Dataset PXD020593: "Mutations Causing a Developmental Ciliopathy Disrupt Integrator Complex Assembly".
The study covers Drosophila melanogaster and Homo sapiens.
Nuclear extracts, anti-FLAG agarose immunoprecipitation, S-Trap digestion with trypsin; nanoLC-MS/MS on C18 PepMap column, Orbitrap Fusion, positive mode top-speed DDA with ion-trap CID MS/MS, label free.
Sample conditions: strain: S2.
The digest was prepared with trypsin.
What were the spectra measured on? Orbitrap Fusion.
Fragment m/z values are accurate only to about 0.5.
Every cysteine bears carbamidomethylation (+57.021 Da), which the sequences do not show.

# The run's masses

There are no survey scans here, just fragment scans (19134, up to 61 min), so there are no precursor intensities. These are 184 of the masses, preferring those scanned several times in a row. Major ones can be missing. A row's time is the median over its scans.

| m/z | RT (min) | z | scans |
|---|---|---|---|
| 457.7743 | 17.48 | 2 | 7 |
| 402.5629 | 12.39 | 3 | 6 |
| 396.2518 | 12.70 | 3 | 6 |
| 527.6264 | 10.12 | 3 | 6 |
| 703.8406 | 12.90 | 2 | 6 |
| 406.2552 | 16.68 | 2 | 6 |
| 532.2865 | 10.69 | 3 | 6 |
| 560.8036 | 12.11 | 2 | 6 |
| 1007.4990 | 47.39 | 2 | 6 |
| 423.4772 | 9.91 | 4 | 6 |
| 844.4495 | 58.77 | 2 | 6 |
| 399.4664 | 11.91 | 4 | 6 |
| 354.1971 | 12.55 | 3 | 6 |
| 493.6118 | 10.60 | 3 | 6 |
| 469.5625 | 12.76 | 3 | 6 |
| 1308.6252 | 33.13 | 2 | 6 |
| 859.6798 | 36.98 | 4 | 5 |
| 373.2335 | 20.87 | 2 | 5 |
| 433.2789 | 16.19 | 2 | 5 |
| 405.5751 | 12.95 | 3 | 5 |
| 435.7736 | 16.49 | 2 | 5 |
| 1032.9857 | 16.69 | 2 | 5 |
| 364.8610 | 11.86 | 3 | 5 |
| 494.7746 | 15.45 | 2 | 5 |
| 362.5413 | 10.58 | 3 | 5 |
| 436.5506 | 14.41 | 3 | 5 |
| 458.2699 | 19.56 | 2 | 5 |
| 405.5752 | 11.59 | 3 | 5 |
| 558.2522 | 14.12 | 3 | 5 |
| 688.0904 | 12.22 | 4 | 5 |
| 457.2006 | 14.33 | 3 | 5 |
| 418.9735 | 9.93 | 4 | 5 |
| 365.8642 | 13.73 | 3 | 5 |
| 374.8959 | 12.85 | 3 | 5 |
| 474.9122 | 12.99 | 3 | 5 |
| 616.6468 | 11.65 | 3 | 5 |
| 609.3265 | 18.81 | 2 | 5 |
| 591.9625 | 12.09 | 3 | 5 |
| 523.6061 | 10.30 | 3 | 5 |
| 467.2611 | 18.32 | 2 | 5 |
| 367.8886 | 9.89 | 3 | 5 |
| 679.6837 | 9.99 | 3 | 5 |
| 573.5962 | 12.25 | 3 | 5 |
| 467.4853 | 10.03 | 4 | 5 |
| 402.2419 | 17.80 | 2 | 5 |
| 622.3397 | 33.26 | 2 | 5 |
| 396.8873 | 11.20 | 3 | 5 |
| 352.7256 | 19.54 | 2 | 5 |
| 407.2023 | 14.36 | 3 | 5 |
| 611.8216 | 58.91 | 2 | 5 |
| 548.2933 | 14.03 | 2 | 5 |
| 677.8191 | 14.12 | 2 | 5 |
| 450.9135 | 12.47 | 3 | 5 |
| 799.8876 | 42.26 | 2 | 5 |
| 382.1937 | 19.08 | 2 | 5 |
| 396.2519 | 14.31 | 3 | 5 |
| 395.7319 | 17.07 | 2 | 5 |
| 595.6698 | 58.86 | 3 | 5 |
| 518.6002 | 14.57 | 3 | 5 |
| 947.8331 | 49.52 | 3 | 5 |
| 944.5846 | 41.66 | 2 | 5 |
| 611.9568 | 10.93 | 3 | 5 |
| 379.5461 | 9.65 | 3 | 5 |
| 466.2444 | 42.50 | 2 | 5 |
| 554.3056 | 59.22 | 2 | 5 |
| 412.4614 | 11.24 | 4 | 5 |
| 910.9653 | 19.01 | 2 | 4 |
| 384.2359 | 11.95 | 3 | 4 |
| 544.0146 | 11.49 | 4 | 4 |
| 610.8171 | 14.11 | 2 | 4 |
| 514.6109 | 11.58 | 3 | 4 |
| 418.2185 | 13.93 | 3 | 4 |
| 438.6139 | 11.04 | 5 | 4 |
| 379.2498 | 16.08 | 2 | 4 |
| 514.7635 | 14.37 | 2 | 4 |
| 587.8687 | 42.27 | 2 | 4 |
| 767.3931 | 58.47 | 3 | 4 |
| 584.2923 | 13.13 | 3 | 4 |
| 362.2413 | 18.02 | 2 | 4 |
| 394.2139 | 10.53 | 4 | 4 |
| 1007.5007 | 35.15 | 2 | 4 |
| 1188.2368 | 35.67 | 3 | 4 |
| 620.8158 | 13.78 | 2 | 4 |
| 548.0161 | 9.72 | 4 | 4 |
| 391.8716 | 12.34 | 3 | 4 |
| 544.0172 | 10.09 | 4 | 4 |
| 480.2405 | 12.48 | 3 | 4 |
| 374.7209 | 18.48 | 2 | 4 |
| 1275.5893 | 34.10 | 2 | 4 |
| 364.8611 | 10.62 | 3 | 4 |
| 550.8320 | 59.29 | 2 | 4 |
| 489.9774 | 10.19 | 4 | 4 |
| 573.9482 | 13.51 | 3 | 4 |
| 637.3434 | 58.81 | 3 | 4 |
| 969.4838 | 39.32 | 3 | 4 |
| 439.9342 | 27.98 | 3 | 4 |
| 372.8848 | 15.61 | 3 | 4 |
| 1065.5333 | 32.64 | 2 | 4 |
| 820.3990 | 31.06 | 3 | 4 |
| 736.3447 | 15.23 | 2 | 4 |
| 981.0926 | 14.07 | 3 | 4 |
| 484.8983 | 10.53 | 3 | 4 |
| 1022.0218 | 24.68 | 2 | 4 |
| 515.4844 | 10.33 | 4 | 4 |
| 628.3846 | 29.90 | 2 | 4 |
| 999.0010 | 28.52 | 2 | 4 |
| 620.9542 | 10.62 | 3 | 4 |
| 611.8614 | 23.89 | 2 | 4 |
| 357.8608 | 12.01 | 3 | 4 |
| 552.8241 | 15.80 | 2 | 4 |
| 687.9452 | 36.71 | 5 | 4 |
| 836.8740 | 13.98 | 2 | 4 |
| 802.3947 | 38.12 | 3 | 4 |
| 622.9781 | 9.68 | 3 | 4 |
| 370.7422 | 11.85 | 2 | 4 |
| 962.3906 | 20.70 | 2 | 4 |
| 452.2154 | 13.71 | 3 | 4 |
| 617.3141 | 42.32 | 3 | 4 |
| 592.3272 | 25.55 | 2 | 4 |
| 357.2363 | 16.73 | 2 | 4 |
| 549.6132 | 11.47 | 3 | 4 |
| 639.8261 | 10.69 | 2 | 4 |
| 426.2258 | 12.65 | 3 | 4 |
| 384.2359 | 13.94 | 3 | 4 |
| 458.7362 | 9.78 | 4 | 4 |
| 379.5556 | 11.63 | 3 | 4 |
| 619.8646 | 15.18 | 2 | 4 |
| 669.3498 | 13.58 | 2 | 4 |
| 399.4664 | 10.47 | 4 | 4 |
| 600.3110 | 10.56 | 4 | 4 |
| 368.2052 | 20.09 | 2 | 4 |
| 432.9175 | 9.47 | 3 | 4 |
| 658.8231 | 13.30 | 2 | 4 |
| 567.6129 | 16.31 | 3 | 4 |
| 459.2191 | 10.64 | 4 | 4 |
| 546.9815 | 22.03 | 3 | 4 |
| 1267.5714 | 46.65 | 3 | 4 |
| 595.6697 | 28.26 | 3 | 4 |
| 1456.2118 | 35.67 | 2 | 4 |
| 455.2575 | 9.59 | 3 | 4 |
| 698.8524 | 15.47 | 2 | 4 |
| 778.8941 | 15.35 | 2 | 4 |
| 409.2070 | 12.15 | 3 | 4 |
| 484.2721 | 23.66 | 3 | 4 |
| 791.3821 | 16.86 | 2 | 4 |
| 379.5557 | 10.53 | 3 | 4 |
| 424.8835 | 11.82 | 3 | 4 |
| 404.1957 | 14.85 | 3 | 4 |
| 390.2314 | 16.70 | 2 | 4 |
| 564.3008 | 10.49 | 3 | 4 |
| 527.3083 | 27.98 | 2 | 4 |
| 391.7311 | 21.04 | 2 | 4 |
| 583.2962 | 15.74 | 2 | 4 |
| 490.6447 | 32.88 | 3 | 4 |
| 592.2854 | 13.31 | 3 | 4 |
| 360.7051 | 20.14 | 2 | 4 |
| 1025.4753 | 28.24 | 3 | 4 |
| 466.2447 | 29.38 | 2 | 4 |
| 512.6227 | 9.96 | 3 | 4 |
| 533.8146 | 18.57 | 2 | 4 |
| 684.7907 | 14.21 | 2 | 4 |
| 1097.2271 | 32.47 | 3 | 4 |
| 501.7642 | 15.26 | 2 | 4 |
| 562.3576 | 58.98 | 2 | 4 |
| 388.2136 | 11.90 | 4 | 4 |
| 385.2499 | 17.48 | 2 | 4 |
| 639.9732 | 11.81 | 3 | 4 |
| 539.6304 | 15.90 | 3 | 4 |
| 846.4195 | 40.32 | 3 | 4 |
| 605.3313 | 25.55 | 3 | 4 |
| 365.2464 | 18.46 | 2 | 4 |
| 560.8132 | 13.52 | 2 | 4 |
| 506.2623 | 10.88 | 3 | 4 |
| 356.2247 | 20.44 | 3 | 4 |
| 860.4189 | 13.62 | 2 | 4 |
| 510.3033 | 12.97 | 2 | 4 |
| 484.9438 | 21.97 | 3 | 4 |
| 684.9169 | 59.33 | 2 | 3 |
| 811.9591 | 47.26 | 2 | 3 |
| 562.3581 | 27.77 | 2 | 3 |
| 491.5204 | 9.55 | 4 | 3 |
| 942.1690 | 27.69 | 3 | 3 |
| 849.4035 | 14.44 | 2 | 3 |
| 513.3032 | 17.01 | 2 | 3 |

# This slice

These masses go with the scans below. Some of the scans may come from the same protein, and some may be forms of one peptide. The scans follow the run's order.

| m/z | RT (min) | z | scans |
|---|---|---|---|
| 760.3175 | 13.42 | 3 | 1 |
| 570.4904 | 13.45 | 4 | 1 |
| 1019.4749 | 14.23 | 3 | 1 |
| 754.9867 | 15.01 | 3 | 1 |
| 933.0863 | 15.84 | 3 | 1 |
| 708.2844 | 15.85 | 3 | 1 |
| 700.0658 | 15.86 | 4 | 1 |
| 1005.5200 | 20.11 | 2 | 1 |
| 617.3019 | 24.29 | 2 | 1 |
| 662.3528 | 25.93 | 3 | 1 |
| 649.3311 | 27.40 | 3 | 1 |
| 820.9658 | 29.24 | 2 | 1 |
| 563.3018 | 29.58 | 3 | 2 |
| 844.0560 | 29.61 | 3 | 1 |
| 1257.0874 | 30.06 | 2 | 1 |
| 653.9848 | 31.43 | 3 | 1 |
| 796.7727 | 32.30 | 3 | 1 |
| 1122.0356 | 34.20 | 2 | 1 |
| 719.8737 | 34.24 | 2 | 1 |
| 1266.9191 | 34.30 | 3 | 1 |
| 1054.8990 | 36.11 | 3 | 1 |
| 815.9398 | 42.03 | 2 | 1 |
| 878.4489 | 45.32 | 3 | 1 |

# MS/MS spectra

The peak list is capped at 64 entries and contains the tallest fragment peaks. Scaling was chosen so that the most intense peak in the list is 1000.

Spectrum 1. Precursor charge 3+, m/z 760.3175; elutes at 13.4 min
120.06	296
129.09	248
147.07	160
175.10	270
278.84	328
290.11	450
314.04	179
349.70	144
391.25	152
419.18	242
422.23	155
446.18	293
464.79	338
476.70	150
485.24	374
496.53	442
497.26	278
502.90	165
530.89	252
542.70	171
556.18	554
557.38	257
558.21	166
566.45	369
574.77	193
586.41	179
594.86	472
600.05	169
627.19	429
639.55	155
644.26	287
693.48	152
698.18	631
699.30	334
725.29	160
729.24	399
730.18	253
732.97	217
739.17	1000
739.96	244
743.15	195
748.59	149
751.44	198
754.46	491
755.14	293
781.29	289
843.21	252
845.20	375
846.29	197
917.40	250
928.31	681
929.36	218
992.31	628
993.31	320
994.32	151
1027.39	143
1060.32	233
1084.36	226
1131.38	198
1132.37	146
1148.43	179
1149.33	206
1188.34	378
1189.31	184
First choice: RECPGENCGAGVFM[Oxidation]AAHEDR
Assignment confidence: 0.99
From: Ubiquitin-ribosomal protein eS31 fusion protein (RpS27A, P15357)
Explained peaks: 120.06 -> imm(F); 129.09 -> a1; 175.10 -> y1; 278.84 -> y4^2; 290.11 -> y2; 314.04 -> y5^2; 349.70 -> y6^2; 419.18 -> y3; 422.23 -> b7^2; 446.18 -> b3; 530.89 -> b9^2; 556.18 -> y4; 557.38 -> y4 M+1; 566.45 -> b10^2; 574.77 -> y10^2; 594.86 -> b11^2; 600.05 -> b5; 627.19 -> y5; 644.26 -> b12^2; 698.18 -> y6; 699.30 -> y6 M+1; 729.24 -> b6; 754.46 -> parent-H2O^3; 843.21 -> b7; 845.20 -> y7; 846.29 -> y7 M+1; 917.40 -> y17^2; 992.31 -> y8; 993.31 -> y8 M+1; 1060.32 -> b9; 1131.38 -> b10; 1132.37 -> b10 M+1; 1148.43 -> y10; 1188.34 -> b11; 1189.31 -> b11 M+1

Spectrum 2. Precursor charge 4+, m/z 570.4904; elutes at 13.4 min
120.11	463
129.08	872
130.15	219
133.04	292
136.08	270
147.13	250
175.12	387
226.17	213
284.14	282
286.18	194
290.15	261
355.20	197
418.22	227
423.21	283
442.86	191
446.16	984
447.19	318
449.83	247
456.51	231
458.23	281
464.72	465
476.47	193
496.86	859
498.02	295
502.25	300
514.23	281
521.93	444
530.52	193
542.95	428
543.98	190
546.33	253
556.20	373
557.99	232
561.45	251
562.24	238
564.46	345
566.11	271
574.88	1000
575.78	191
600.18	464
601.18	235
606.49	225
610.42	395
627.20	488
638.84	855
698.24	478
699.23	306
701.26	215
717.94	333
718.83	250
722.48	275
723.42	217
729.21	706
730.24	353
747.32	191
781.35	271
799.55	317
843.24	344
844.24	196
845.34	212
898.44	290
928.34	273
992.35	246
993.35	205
Same neutral mass as scan 1, at another charge and at about the same time. The peaks in common include that scan's y1, y2, y4, y5, y6, y7, y8 and y10^2.
First choice: RECPGENCGAGVFM[Oxidation]AAHEDR
Assignment confidence: 0.99
From: Ubiquitin-ribosomal protein eS31 fusion protein (RpS27A, P15357)
Explained peaks: 120.11 -> imm(F); 129.08 -> a1; 175.12 -> y1; 286.18 -> b2; 290.15 -> y2; 423.21 -> y7^2; 446.16 -> b3; 447.19 -> b3 M+1; 496.86 -> y8^2; 502.25 -> b8^2; 546.33 -> y9^2; 556.20 -> y4; 574.88 -> y10^2; 600.18 -> b5; 601.18 -> b5 M+1; 610.42 -> y11^2; 627.20 -> y5; 638.84 -> y12^2; 698.24 -> y6; 701.26 -> a6; 717.94 -> b13^2; 729.21 -> b6; 730.24 -> b6 M+1; 843.24 -> b7; 844.24 -> b7 M+1; 845.34 -> y7; 992.35 -> y8

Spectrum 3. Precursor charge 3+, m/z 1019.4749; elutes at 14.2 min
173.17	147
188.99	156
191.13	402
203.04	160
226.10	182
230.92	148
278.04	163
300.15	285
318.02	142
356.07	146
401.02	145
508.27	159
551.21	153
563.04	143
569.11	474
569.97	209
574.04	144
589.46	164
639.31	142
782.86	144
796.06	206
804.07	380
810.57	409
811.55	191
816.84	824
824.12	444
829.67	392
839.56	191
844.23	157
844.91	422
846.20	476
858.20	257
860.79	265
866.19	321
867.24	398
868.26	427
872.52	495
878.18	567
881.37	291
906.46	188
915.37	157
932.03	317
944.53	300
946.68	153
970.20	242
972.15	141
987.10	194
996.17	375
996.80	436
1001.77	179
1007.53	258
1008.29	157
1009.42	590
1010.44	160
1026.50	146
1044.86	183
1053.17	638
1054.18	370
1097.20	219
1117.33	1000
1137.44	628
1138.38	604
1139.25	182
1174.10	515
First choice: KPNGPGGGSEQQPEKN[Deamidated]GAQELQNTTTESTA
Assignment confidence: 0.85
Close rivals: something unlisted, 0.15
From: LD37574p (yps, Q95RE4)
Explained peaks: 191.13 -> y2; 226.10 -> b2; 278.04 -> y3; 508.27 -> y5; 551.21 -> b6; 569.11 -> b12^2; 804.07 -> b16^2; 816.84 -> b24^3; 824.12 -> y8; 868.26 -> b18^2; 881.37 -> b10; 932.03 -> b19^2; 996.80 -> b20^2; 1009.42 -> b11; 1010.44 -> b11 M+1; 1053.17 -> b21^2; 1117.33 -> b22^2; 1137.44 -> b12; 1174.10 -> b23^2

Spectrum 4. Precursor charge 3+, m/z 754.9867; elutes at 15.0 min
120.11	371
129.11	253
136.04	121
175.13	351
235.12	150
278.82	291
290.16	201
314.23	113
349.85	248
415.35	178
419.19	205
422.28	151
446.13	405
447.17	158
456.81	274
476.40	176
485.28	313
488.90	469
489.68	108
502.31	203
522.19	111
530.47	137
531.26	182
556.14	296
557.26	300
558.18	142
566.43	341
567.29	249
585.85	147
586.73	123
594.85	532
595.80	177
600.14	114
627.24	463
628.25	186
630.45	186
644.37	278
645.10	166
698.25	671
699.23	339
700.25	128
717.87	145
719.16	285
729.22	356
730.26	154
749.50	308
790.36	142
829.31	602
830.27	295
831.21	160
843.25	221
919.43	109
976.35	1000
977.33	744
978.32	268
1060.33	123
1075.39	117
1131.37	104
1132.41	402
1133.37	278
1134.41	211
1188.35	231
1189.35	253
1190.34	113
Relative to scan 1, the neutral mass is about 15.99 Da lighter. Shared peaks include scan 1's b12^2, y1, y2, y3, y4, y5, y5^2 and y6. Moved by the same mass: scan 1's y7 to 829.31, y8 to 976.35, y10 to 1132.41.
First choice: RECPGENCGAGVFMAAHEDR
Assignment confidence: 0.99
From: Ubiquitin-ribosomal protein eS31 fusion protein (RpS27A, P15357)
Explained peaks: 120.11 -> imm(F); 129.11 -> a1; 175.13 -> y1; 290.16 -> y2; 314.23 -> y5^2; 419.19 -> y3; 422.28 -> b7^2; 446.13 -> b3; 447.17 -> b3 M+1; 488.90 -> y8^2; 502.31 -> b8^2; 556.14 -> y4; 557.26 -> b10-H2O^2; 566.43 -> b10^2; 585.85 -> b11-H2O^2; 594.85 -> b11^2; 600.14 -> b5; 627.24 -> y5; 628.25 -> y5 M+1; 644.37 -> b12^2; 698.25 -> y6; 699.23 -> y6 M+1; 717.87 -> b13^2; 729.22 -> b6; 730.26 -> b6 M+1; 829.31 -> y7; 830.27 -> y7 M+1; 843.25 -> b7; 976.35 -> y8; 977.33 -> y8 M+1; 1060.33 -> b9; 1075.39 -> y9; 1131.37 -> b10; 1132.41 -> y10; 1133.37 -> y10 M+1; 1188.35 -> b11

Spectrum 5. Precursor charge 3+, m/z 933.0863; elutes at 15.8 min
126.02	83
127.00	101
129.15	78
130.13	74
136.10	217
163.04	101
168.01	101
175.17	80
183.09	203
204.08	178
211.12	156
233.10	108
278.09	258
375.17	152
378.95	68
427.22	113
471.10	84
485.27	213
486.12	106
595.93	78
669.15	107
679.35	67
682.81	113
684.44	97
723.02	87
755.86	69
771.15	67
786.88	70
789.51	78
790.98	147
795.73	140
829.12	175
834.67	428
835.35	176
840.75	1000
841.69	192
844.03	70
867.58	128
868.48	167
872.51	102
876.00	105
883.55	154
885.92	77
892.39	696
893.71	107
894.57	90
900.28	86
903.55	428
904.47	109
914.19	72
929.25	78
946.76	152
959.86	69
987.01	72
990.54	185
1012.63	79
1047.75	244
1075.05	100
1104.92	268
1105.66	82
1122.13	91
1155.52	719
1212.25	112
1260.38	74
First choice: YNPLTDNSSPTQDHTDGSHLNEQAR
Assignment confidence: 0.99
From: Protein tramtrack, beta isoform (ttk, P17789)
Explained peaks: 136.10 -> imm(Y); 175.17 -> y1; 278.09 -> b2; 375.17 -> b3; 485.27 -> y4-H2O; 595.93 -> b11^2; 682.81 -> y12^2; 840.75 -> y23^3; 867.58 -> y7; 903.55 -> y16^2; 946.76 -> y17^2; 990.54 -> y18^2; 1047.75 -> y19^2; 1104.92 -> y20^2; 1155.52 -> y21^2; 1212.25 -> y22^2

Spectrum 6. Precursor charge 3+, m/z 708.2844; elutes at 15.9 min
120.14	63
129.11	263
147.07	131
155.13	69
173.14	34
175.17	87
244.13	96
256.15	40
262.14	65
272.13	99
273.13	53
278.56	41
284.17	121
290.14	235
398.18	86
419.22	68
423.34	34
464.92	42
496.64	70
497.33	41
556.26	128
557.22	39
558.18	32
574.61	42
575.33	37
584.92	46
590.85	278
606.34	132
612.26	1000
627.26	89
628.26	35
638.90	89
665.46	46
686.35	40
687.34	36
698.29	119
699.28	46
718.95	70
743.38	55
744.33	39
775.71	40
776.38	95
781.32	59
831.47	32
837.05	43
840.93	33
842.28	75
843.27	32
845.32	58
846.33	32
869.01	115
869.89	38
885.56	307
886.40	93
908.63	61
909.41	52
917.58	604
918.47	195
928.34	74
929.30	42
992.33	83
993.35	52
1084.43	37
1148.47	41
Compared with scan 1, this peptide measures about 156.10 Da lighter. Recurring here: scan 1's y2, y3, y4, y5, y6, y7, y8 and y10.
First choice: ECPGENCGAGVFM[Oxidation]AAHEDR
Assignment confidence: 0.99
From: Ubiquitin-ribosomal protein eS31 fusion protein (RpS27A, P15357)
Explained peaks: 120.14 -> imm(F); 175.17 -> y1; 262.14 -> a2; 272.13 -> y2-H2O or b2-H2O; 290.14 -> y2; 419.22 -> y3; 556.26 -> y4; 612.26 -> y17^3; 627.26 -> y5; 628.26 -> y5 M+1; 638.90 -> y12^2; 698.29 -> y6; 699.28 -> y6 M+1; 718.95 -> y13^2; 845.32 -> y7; 846.33 -> y7 M+1; 869.01 -> y16^2; 917.58 -> y17^2 or b17^2; 992.33 -> y8; 993.35 -> y8 M+1; 1148.47 -> y10

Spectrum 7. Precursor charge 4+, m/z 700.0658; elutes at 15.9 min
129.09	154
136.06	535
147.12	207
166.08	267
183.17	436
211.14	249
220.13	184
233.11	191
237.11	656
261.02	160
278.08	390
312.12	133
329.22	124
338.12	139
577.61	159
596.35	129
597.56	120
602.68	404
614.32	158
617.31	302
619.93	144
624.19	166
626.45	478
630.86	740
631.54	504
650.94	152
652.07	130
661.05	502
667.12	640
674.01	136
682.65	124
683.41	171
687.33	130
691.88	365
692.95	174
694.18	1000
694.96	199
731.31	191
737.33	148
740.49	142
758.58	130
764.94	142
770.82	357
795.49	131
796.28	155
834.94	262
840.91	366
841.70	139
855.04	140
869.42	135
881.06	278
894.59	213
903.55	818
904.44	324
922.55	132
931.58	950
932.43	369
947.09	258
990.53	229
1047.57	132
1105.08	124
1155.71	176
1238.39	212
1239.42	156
The same neutral mass as scan 5, at another charge and at about the same time. The peaks in common include scan 5's y12^2, y16^2, y17^2, y18^2, y19^2, y20^2, y21^2 and y23^3.
First choice: YNPLTDNSSPTQDHTDGSHLNEQAR
Assignment confidence: 0.99
From: Protein tramtrack, beta isoform (ttk, P17789)
Explained peaks: 136.06 -> imm(Y); 261.02 -> b2-NH3; 278.08 -> b2; 602.68 -> y16^3; 614.32 -> y11^2; 617.31 -> y5; 650.94 -> b12-H2O^2; 661.05 -> y18^3; 674.01 -> y12-H2O^2; 682.65 -> y12^2; 687.33 -> b6-NH3; 737.33 -> y20^3; 740.49 -> y13^2; 770.82 -> y21^3; 795.49 -> y14-H2O^2; 840.91 -> y23^3; 855.04 -> y15^2; 903.55 -> y16^2; 922.55 -> b17^2; 947.09 -> y17^2; 990.53 -> y18^2; 1047.57 -> y19^2; 1105.08 -> y20^2; 1155.71 -> y21^2

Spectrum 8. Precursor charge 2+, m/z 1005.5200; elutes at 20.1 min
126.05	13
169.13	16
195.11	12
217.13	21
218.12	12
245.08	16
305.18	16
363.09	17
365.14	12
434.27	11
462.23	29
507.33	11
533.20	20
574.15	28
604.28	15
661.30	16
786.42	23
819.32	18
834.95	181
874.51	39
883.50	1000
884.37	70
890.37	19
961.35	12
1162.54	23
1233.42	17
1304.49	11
First choice: LMPPPAVAASNAAGTSPTASAK
Assignment confidence: 0.99
From: PNUTSDm protein (PNUTS, Q70HU3)
Explained peaks: 217.13 -> a2; 245.08 -> b2; 305.18 -> y3; 574.15 -> y6; 661.30 -> y7; 786.42 -> y18^2; 819.32 -> y9; 834.95 -> y19^2; 874.51 -> y20-H2O^2; 883.50 -> y20^2; 890.37 -> y10; 1162.54 -> y13

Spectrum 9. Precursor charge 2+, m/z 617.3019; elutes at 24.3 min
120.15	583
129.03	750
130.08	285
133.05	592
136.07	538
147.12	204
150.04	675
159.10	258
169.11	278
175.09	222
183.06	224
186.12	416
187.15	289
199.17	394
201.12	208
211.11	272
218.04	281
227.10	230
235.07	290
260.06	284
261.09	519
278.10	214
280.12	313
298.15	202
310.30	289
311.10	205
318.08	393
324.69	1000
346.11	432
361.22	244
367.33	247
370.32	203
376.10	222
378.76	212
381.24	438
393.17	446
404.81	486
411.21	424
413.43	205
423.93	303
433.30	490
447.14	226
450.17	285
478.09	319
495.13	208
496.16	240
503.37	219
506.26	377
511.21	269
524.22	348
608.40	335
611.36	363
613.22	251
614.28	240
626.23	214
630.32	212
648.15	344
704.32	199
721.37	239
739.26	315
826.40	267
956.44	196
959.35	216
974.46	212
First choice: LPVTISQCGQM
Assignment confidence: 0.99
From: Peptidyl-prolyl cis-trans isomerase (Dmel\CG17266, Q4V5H1)
Explained peaks: 150.04 -> y1; 183.06 -> a2; 211.11 -> b2; 260.06 -> y2-H2O; 278.10 -> y2; 310.30 -> b3; 393.17 -> b4-H2O; 411.21 -> b4; 495.13 -> y4; 506.26 -> b5-H2O; 524.22 -> b5; 608.40 -> parent-H2O^2; 611.36 -> b6; 721.37 -> b7-H2O; 739.26 -> b7; 956.44 -> b9

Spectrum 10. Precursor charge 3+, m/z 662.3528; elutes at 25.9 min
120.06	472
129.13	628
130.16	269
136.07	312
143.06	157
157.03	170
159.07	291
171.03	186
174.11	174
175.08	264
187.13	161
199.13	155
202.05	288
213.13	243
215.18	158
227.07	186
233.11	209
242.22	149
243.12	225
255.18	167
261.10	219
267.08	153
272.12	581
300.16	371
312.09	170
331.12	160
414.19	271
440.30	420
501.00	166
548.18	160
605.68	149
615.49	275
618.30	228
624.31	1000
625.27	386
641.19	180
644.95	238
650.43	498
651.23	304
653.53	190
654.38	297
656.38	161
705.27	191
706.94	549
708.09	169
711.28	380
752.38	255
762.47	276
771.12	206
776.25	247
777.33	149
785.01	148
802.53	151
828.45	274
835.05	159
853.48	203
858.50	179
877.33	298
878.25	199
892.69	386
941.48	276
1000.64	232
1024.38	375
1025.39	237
First choice: NSENQLADIFTKPLPAAR
Assignment confidence: 0.99
From: RH07382p (Q8SXG4)
Explained peaks: 120.06 -> imm(F); 157.03 -> y1-H2O; 159.07 -> y3^2; 174.11 -> a2; 175.08 -> y1; 202.05 -> b2; 331.12 -> b3; 414.19 -> y4; 501.00 -> y9^2; 624.31 -> y6; 625.27 -> y6 M+1; 650.43 -> y12^2; 656.38 -> parent-H2O^3; 706.94 -> y13^2; 752.38 -> y7; 771.12 -> y14^2; 828.45 -> y15^2; 835.05 -> b15^2; 853.48 -> y8; 892.69 -> y16^2; 1000.64 -> y9

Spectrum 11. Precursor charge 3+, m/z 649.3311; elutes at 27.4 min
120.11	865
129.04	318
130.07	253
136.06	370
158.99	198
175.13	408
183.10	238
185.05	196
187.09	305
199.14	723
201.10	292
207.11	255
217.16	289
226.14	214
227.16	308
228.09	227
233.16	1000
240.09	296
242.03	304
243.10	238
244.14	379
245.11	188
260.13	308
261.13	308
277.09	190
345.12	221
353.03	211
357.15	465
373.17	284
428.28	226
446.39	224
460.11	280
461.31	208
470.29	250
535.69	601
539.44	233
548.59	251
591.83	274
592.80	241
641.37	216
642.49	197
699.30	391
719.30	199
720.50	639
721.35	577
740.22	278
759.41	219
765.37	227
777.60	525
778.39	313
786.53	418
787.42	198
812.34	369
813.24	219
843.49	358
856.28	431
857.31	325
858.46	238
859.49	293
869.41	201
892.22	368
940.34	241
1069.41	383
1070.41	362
First choice: FINEILFEAESNNLHR
Assignment confidence: 0.99
From: GM10231p (Dmel\CG8281, Q9VSB8)
Explained peaks: 120.11 -> imm(F); 175.13 -> y1; 233.16 -> a2; 261.13 -> b2; 357.15 -> b3-H2O or y9^3; 535.69 -> y9^2; 539.44 -> b9^2 or y4; 740.22 -> y6; 786.53 -> y13^2; 843.49 -> y14^2; 859.49 -> b7-H2O; 869.41 -> y7; 940.34 -> y8; 1069.41 -> y9

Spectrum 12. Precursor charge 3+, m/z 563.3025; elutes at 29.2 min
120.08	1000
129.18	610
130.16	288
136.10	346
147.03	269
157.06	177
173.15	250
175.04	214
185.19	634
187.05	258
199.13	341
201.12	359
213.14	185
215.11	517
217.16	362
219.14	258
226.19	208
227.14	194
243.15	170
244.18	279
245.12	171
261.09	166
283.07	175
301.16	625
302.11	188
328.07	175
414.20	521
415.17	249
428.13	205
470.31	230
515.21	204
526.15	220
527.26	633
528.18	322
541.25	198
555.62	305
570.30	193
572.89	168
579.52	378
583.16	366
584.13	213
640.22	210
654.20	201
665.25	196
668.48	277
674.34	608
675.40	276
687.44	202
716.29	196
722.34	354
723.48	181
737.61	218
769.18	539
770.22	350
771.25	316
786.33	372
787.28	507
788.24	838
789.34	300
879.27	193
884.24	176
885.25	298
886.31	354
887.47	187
First choice: EDDKIADLNFLIGPK
Assignment confidence: 0.99
From: General transcription and DNA repair factor IIH helicase/translocase subunit XPB (hay, Q02870)
Explained peaks: 120.08 -> imm(F); 147.03 -> y1; 244.18 -> y2; 283.07 -> y3-H2O; 301.16 -> y3; 414.20 -> y4; 527.26 -> y5; 654.20 -> b6-H2O; 674.34 -> y6; 675.40 -> y6 M+1; 722.34 -> y13^2; 787.28 -> b7

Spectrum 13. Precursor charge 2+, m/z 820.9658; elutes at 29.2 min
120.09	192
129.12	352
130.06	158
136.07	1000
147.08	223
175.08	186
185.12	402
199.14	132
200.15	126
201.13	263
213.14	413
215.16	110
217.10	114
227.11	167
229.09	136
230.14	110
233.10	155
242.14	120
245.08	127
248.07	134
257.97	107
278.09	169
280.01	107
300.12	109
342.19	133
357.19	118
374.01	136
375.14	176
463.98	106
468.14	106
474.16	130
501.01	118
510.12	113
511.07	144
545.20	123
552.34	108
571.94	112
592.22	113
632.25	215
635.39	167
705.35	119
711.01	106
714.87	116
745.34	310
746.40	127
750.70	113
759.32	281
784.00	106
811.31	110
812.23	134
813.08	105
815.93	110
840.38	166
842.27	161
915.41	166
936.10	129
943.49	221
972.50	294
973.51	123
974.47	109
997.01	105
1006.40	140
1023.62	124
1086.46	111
First choice: VLLDNNGGILSAVEVK
Assignment confidence: 0.99
From: PNUTSDm protein (PNUTS, Q70HU3)
Explained peaks: 129.12 -> y1-H2O; 147.08 -> y1; 185.12 -> a2; 213.14 -> b2; 229.09 -> y2-NH3; 357.19 -> y3-H2O; 375.14 -> y3; 474.16 -> y4; 545.20 -> y5; 632.25 -> y6; 714.87 -> y14^2; 745.34 -> y7; 746.40 -> y7 M+1; 915.41 -> y9; 972.50 -> y10; 973.51 -> y10 M+1; 1086.46 -> y11

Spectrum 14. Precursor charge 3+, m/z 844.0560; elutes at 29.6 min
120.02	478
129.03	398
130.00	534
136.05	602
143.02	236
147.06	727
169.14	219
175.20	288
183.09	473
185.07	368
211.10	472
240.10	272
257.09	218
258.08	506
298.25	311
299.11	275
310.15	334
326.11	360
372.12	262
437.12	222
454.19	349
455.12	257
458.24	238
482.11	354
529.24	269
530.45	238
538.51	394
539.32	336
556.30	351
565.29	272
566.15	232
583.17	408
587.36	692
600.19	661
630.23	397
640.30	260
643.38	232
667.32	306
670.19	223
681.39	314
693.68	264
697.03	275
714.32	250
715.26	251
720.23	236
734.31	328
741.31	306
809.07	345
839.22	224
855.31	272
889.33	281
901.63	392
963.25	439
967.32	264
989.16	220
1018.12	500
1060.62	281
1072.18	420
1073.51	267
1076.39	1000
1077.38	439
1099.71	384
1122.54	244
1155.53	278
First choice: EAM[Oxidation]AHPYFLPIVN[Deamidated]GQMNPNNQQ
Assignment confidence: 0.80
Close rivals: EAM[Oxidation]AHPYFLPIVNGQMN[Deamidated]PNNQQ, 0.05; something unlisted, 0.15
From: Casein kinase II subunit alpha (CkIIalpha, P08181)
Explained peaks for the first candidate: 120.02 -> imm(F); 129.03 -> y1-H2O; 136.05 -> imm(Y); 147.06 -> y1; 257.09 -> y2-H2O; 372.12 -> y3-NH3; 482.11 -> b8^2; 587.36 -> b10^2; 600.19 -> y5; 693.68 -> b12^2; 714.32 -> y6; 963.25 -> b8; 1076.39 -> b9; 1077.38 -> b9 M+1; 1155.53 -> b10-H2O

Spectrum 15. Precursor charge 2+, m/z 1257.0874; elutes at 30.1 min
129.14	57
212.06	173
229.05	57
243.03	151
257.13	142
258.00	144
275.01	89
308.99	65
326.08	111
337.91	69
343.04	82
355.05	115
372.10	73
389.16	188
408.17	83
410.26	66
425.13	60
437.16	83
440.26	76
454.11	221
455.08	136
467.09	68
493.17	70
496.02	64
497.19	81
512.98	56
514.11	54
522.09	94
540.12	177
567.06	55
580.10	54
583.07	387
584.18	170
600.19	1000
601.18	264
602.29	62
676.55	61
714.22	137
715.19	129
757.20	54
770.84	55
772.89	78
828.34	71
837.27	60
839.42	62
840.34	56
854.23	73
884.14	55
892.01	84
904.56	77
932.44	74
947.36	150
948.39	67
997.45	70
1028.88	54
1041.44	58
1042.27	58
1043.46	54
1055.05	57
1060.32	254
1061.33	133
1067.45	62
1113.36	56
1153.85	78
First choice: EAMAHPYFLPIVNGQMNPNNQQ
Assignment confidence: 0.90
From: Casein kinase II subunit alpha (CkIIalpha, P08181)
Explained peaks: 257.13 -> y2-H2O; 258.00 -> y2-NH3; 275.01 -> y2; 372.10 -> y3-NH3; 389.16 -> y3; 522.09 -> b5-H2O; 540.12 -> b5; 583.07 -> y5-NH3; 584.18 -> y5-NH3 M+1; 600.19 -> y5; 601.18 -> y5 M+1; 714.22 -> y6; 828.34 -> y7-NH3; 947.36 -> b8; 948.39 -> b8 M+1; 1060.32 -> b9; 1061.33 -> b9 M+1

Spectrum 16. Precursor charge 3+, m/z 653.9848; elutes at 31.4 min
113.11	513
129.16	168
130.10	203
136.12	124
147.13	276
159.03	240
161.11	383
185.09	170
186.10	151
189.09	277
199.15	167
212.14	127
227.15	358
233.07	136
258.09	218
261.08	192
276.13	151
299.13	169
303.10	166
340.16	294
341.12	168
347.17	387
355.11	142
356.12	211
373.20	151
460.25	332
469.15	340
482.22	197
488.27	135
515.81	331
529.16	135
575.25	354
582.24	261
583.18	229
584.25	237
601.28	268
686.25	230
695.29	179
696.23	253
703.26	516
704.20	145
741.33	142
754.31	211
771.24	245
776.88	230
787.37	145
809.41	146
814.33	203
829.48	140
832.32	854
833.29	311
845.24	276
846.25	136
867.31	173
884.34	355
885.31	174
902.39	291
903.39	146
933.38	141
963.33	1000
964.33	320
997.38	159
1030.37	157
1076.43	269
First choice: GMNPELELLMEQDLAEK
Assignment confidence: 0.99
From: GEO07784p1 (Mpp6, Q95PE4)
Explained peaks: 147.13 -> y1; 161.11 -> a2; 189.09 -> b2; 258.09 -> y2-H2O; 276.13 -> y2; 303.10 -> b3; 347.17 -> y3; 460.25 -> y4; 482.22 -> y8^2; 529.16 -> b5; 575.25 -> y5; 686.25 -> y6-NH3; 703.26 -> y6; 704.20 -> y6 M+1; 771.24 -> b7; 814.33 -> y7-H2O; 829.48 -> y14^2; 832.32 -> y7; 833.29 -> y7 M+1; 884.34 -> b8; 885.31 -> b8 M+1; 963.33 -> y8; 964.33 -> y8 M+1; 997.38 -> b9; 1076.43 -> y9

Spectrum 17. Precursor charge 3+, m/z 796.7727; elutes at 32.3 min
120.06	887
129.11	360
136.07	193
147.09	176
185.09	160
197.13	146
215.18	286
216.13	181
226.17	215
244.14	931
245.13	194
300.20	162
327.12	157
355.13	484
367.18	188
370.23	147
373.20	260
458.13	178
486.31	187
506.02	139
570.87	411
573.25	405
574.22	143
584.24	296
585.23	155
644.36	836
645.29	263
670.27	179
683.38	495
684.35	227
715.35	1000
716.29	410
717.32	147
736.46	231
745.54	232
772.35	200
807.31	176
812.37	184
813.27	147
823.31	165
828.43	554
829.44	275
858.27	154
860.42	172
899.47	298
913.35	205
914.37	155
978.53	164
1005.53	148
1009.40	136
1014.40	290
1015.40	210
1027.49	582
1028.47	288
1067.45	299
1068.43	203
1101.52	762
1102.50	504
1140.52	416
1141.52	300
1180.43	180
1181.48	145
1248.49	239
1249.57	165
First choice: KIQTLVETNLFSDALAASIEPK
Assignment confidence: 0.99
From: PNUTSDm protein (PNUTS, Q70HU3)
Explained peaks: 120.06 -> imm(F); 129.11 -> y1-H2O; 147.09 -> y1; 226.17 -> y2-H2O; 244.14 -> y2; 355.13 -> y3-H2O; 370.23 -> b3; 373.20 -> y3; 486.31 -> y4; 570.87 -> b10^2; 573.25 -> y5; 574.22 -> y5 M+1; 584.24 -> b5; 644.36 -> y6 or b11^2; 683.38 -> b6; 684.35 -> b6 M+1; 715.35 -> y7; 716.29 -> y7 M+1; 736.46 -> b13-H2O^2; 745.54 -> b13^2; 812.37 -> b7; 828.43 -> y8; 829.44 -> y8 M+1; 899.47 -> y9; 913.35 -> b8; 1014.40 -> y10; 1015.40 -> y10 M+1; 1027.49 -> b9; 1028.47 -> b9 M+1; 1101.52 -> y11; 1102.50 -> y11 M+1; 1140.52 -> b10; 1141.52 -> b10 M+1; 1248.49 -> y12; 1249.57 -> y12 M+1

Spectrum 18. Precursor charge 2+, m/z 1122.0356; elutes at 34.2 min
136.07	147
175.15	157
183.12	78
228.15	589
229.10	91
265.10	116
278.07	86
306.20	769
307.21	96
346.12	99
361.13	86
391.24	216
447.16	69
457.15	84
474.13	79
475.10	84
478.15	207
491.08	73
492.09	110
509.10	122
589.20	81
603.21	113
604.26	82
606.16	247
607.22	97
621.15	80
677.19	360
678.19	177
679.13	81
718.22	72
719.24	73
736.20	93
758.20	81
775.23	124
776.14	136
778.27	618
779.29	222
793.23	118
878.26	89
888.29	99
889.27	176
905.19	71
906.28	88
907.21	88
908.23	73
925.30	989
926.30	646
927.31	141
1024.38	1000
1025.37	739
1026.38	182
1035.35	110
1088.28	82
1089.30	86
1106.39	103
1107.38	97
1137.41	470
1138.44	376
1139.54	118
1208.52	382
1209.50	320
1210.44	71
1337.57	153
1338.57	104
First choice: LNYTEDGLEAIVFTAQGDMR
Assignment confidence: 0.99
From: Replication factor C subunit 2 (RfC4, P53034)
Explained peaks: 136.07 -> imm(Y); 175.15 -> y1; 228.15 -> b2; 306.20 -> y2; 391.24 -> b3; 474.13 -> b4-H2O; 475.10 -> b4-NH3; 478.15 -> y4; 492.09 -> b4; 589.20 -> y5-NH3; 603.21 -> b5-H2O; 606.16 -> y5; 607.22 -> y5 M+1; 621.15 -> b5; 677.19 -> y6; 678.19 -> y6 M+1; 718.22 -> b6-H2O; 719.24 -> b6-NH3; 736.20 -> b6; 775.23 -> b7-H2O; 776.14 -> b7-NH3; 778.27 -> y7; 779.29 -> y7 M+1; 793.23 -> b7; 878.26 -> a8; 888.29 -> b8-H2O; 889.27 -> b8-NH3; 906.28 -> b8; 925.30 -> y8; 926.30 -> y8 M+1; 1024.38 -> y9; 1025.37 -> y9 M+1; 1035.35 -> b9; 1089.30 -> b10-NH3; 1106.39 -> b10; 1137.41 -> y10; 1138.44 -> y10 M+1; 1208.52 -> y11; 1209.50 -> y11 M+1; 1337.57 -> y12; 1338.57 -> y12 M+1

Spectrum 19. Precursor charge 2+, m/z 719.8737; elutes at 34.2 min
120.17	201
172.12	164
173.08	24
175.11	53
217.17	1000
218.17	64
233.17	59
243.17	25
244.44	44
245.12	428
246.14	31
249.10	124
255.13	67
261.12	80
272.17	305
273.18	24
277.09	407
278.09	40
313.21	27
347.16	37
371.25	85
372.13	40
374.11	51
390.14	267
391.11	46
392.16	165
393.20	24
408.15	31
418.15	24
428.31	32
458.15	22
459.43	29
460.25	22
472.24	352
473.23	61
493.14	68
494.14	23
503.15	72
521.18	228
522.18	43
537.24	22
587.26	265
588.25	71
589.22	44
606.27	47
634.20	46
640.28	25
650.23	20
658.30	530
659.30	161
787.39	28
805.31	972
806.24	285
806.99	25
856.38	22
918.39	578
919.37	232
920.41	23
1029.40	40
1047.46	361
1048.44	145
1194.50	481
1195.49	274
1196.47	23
First choice: MIFELFADTVPR
Assignment confidence: 0.99
From: Peptidyl-prolyl cis-trans isomerase (Dmel\CG17266, Q4V5H1)
Explained peaks: 120.17 -> imm(F); 175.11 -> y1; 217.17 -> a2; 245.12 -> b2; 255.13 -> y2-NH3; 272.17 -> y2; 371.25 -> y3; 374.11 -> b3-H2O; 392.16 -> b3; 393.20 -> b3 M+1; 472.24 -> y4; 473.23 -> y4 M+1; 493.14 -> a4; 503.15 -> b4-H2O; 521.18 -> b4; 522.18 -> b4 M+1; 587.26 -> y5; 588.25 -> y5 M+1; 606.27 -> a5; 634.20 -> b5; 640.28 -> y6-H2O; 658.30 -> y6; 659.30 -> y6 M+1; 787.39 -> y7-H2O; 805.31 -> y7; 806.24 -> y7 M+1; 918.39 -> y8; 919.37 -> y8 M+1; 1029.40 -> y9-H2O; 1047.46 -> y9; 1048.44 -> y9 M+1; 1194.50 -> y10; 1195.49 -> y10 M+1

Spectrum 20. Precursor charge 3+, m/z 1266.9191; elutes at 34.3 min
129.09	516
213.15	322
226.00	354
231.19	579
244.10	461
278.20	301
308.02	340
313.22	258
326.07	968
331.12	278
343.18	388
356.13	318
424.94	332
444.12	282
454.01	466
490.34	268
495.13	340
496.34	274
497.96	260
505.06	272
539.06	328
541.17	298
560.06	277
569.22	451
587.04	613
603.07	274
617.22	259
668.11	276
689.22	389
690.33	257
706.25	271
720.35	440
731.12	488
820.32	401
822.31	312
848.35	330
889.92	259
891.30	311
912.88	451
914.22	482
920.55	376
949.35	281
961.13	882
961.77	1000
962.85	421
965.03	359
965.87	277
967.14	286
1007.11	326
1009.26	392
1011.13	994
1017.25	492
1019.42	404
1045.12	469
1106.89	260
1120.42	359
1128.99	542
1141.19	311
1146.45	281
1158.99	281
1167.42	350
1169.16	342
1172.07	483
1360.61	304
First choice: no peptide assigned

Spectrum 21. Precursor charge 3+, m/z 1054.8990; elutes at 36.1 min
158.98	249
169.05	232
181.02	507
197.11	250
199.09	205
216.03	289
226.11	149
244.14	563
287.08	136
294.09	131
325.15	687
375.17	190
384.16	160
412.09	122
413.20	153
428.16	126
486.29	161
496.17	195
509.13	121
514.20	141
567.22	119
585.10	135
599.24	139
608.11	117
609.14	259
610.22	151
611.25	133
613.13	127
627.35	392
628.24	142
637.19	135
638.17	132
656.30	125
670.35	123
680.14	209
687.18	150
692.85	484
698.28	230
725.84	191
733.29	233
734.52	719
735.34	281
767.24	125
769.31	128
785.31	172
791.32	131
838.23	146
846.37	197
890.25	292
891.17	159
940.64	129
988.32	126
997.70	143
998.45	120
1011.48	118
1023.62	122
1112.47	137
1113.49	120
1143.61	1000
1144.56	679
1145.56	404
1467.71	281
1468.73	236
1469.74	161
First choice: SQAGGLLASAANAGNTPTLPVQPSLLSSALMPK
Assignment confidence: 0.99
From: Protein tramtrack, beta isoform (ttk, P17789)
Explained peaks: 199.09 -> b2-NH3; 216.03 -> b2; 226.11 -> y2-H2O; 244.14 -> y2; 287.08 -> b3; 375.17 -> y3; 496.17 -> b6-H2O; 514.20 -> b6; 599.24 -> a7; 627.35 -> b7; 670.35 -> a8; 692.85 -> b16^2; 698.28 -> b8; 733.29 -> y7; 734.52 -> y14^2; 767.24 -> b9-H2O; 785.31 -> b9; 846.37 -> y8; 890.25 -> y17^2; 940.64 -> y18^2; 997.70 -> y19^2; 1112.47 -> b13; 1113.49 -> b13 M+1; 1143.61 -> y11; 1144.56 -> y11 M+1; 1467.71 -> y14; 1468.73 -> y14 M+1

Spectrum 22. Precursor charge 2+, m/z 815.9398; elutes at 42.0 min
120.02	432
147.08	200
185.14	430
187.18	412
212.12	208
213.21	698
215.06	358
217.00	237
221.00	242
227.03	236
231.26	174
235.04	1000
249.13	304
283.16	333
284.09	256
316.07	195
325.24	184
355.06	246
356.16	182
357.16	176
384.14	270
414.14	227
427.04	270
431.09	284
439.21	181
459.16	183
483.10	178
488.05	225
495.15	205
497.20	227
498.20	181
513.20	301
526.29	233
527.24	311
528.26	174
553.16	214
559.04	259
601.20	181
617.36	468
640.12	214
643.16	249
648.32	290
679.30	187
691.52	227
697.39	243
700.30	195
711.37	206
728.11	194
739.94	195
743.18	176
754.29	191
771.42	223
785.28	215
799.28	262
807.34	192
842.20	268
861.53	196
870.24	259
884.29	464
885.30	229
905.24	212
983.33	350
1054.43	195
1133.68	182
First choice: VLMDQLALVAQTLTD
Assignment confidence: 0.99
From: Tyrosine-protein kinase Btk (Btk, P08630)
Explained peaks: 185.14 -> a2; 213.21 -> b2; 217.00 -> y2-H2O; 235.04 -> y2; 316.07 -> a3; 431.09 -> y4-H2O or a4; 459.16 -> b4; 648.32 -> y6; 700.30 -> b6; 754.29 -> b7-NH3; 771.42 -> b7; 884.29 -> b8; 885.30 -> b8 M+1; 983.33 -> b9; 1054.43 -> b10

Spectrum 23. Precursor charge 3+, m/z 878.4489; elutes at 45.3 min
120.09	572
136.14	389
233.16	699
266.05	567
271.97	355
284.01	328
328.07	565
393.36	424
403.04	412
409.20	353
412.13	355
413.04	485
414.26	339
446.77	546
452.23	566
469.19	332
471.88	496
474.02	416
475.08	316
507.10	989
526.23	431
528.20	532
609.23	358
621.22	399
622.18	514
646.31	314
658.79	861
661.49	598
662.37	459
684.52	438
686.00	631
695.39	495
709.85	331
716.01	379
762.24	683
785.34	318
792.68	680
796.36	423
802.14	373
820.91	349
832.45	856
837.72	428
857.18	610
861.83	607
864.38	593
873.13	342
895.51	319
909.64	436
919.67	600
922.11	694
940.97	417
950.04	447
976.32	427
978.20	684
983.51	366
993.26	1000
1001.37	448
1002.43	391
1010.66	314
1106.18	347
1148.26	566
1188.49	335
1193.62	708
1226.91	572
First choice: PCQICHVFCLLVWKNFQKQK
Assignment confidence: 0.98
From: ABC transporter domain-containing protein (CG8473, Q86B52)
Explained peaks: 120.09 -> imm(F); 403.04 -> y3; 796.36 -> b6 or y12^2; 895.51 -> b7; 919.67 -> y14^2; 1188.49 -> y18^2

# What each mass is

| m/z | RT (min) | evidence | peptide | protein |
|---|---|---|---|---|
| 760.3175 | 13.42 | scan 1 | RECPGENCGAGVFM[Oxidation]AAHEDR | RpS27A |
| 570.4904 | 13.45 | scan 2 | RECPGENCGAGVFM[Oxidation]AAHEDR | RpS27A |
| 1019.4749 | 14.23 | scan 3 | KPNGPGGGSEQQPEKN[Deamidated]GAQELQNTTTESTA | yps |
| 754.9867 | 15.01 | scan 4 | RECPGENCGAGVFMAAHEDR | RpS27A |
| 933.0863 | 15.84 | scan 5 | YNPLTDNSSPTQDHTDGSHLNEQAR | ttk |
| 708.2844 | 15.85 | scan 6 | ECPGENCGAGVFM[Oxidation]AAHEDR | RpS27A |
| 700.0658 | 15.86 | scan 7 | YNPLTDNSSPTQDHTDGSHLNEQAR | ttk |
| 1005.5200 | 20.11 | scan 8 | LMPPPAVAASNAAGTSPTASAK | PNUTS |
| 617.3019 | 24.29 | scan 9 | LPVTISQCGQM | Peptidyl-prolyl cis-trans isomerase (Q4V5H1) |
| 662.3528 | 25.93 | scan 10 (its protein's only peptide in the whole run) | NSENQLADIFTKPLPAAR | RH07382p (Q8SXG4) (rests on one peptide) |
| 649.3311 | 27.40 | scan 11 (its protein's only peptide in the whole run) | FINEILFEAESNNLHR | GM10231p (Q9VSB8) (rests on one peptide) |
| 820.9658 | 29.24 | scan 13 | VLLDNNGGILSAVEVK | PNUTS |
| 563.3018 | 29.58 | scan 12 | EDDKIADLNFLIGPK | hay |
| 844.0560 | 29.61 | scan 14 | EAM[Oxidation]AHPYFLPIVN[Deamidated]GQMNPNNQQ (uncertain) | CkIIalpha |
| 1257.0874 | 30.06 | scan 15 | EAMAHPYFLPIVNGQMNPNNQQ | CkIIalpha |
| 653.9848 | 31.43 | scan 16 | GMNPELELLMEQDLAEK | Mpp6 |
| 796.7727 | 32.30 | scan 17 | KIQTLVETNLFSDALAASIEPK | PNUTS |
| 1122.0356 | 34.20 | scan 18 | LNYTEDGLEAIVFTAQGDMR | RfC4 |
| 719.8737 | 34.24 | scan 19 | MIFELFADTVPR | Peptidyl-prolyl cis-trans isomerase (Q4V5H1) |
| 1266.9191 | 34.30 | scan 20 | unknown | - |
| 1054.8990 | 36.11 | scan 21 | SQAGGLLASAANAGNTPTLPVQPSLLSSALMPK | ttk |
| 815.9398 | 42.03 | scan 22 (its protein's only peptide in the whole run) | VLMDQLALVAQTLTD | Btk (rests on one peptide) |
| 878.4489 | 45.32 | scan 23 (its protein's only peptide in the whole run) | PCQICHVFCLLVWKNFQKQK | ABC transporter domain-containing protein (Q86B52) (rests on one peptide) |

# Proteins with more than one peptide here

- Scans 1, 2, 4 and 6: 2 peptides of Ubiquitin-ribosomal protein eS31 fusion protein (RpS27A, P15357). These scans cover residues 119-138 of its 156 residues.
- Scans 5, 7 and 21: 2 peptides of Protein tramtrack, beta isoform (ttk, P17789). These scans cover residues 161-193 and 320-344 of its 643 residues.
- Scans 8, 13 and 17: 3 peptides of PNUTSDm protein (PNUTS, Q70HU3). These scans cover residues 15-30, 429-450 and 569-590 of its 1135 residues.
- Scans 9 and 19: 2 peptides of Peptidyl-prolyl cis-trans isomerase (Dmel\CG17266, Q4V5H1). These scans cover residues 33-44 and 173-183 of its 183 residues.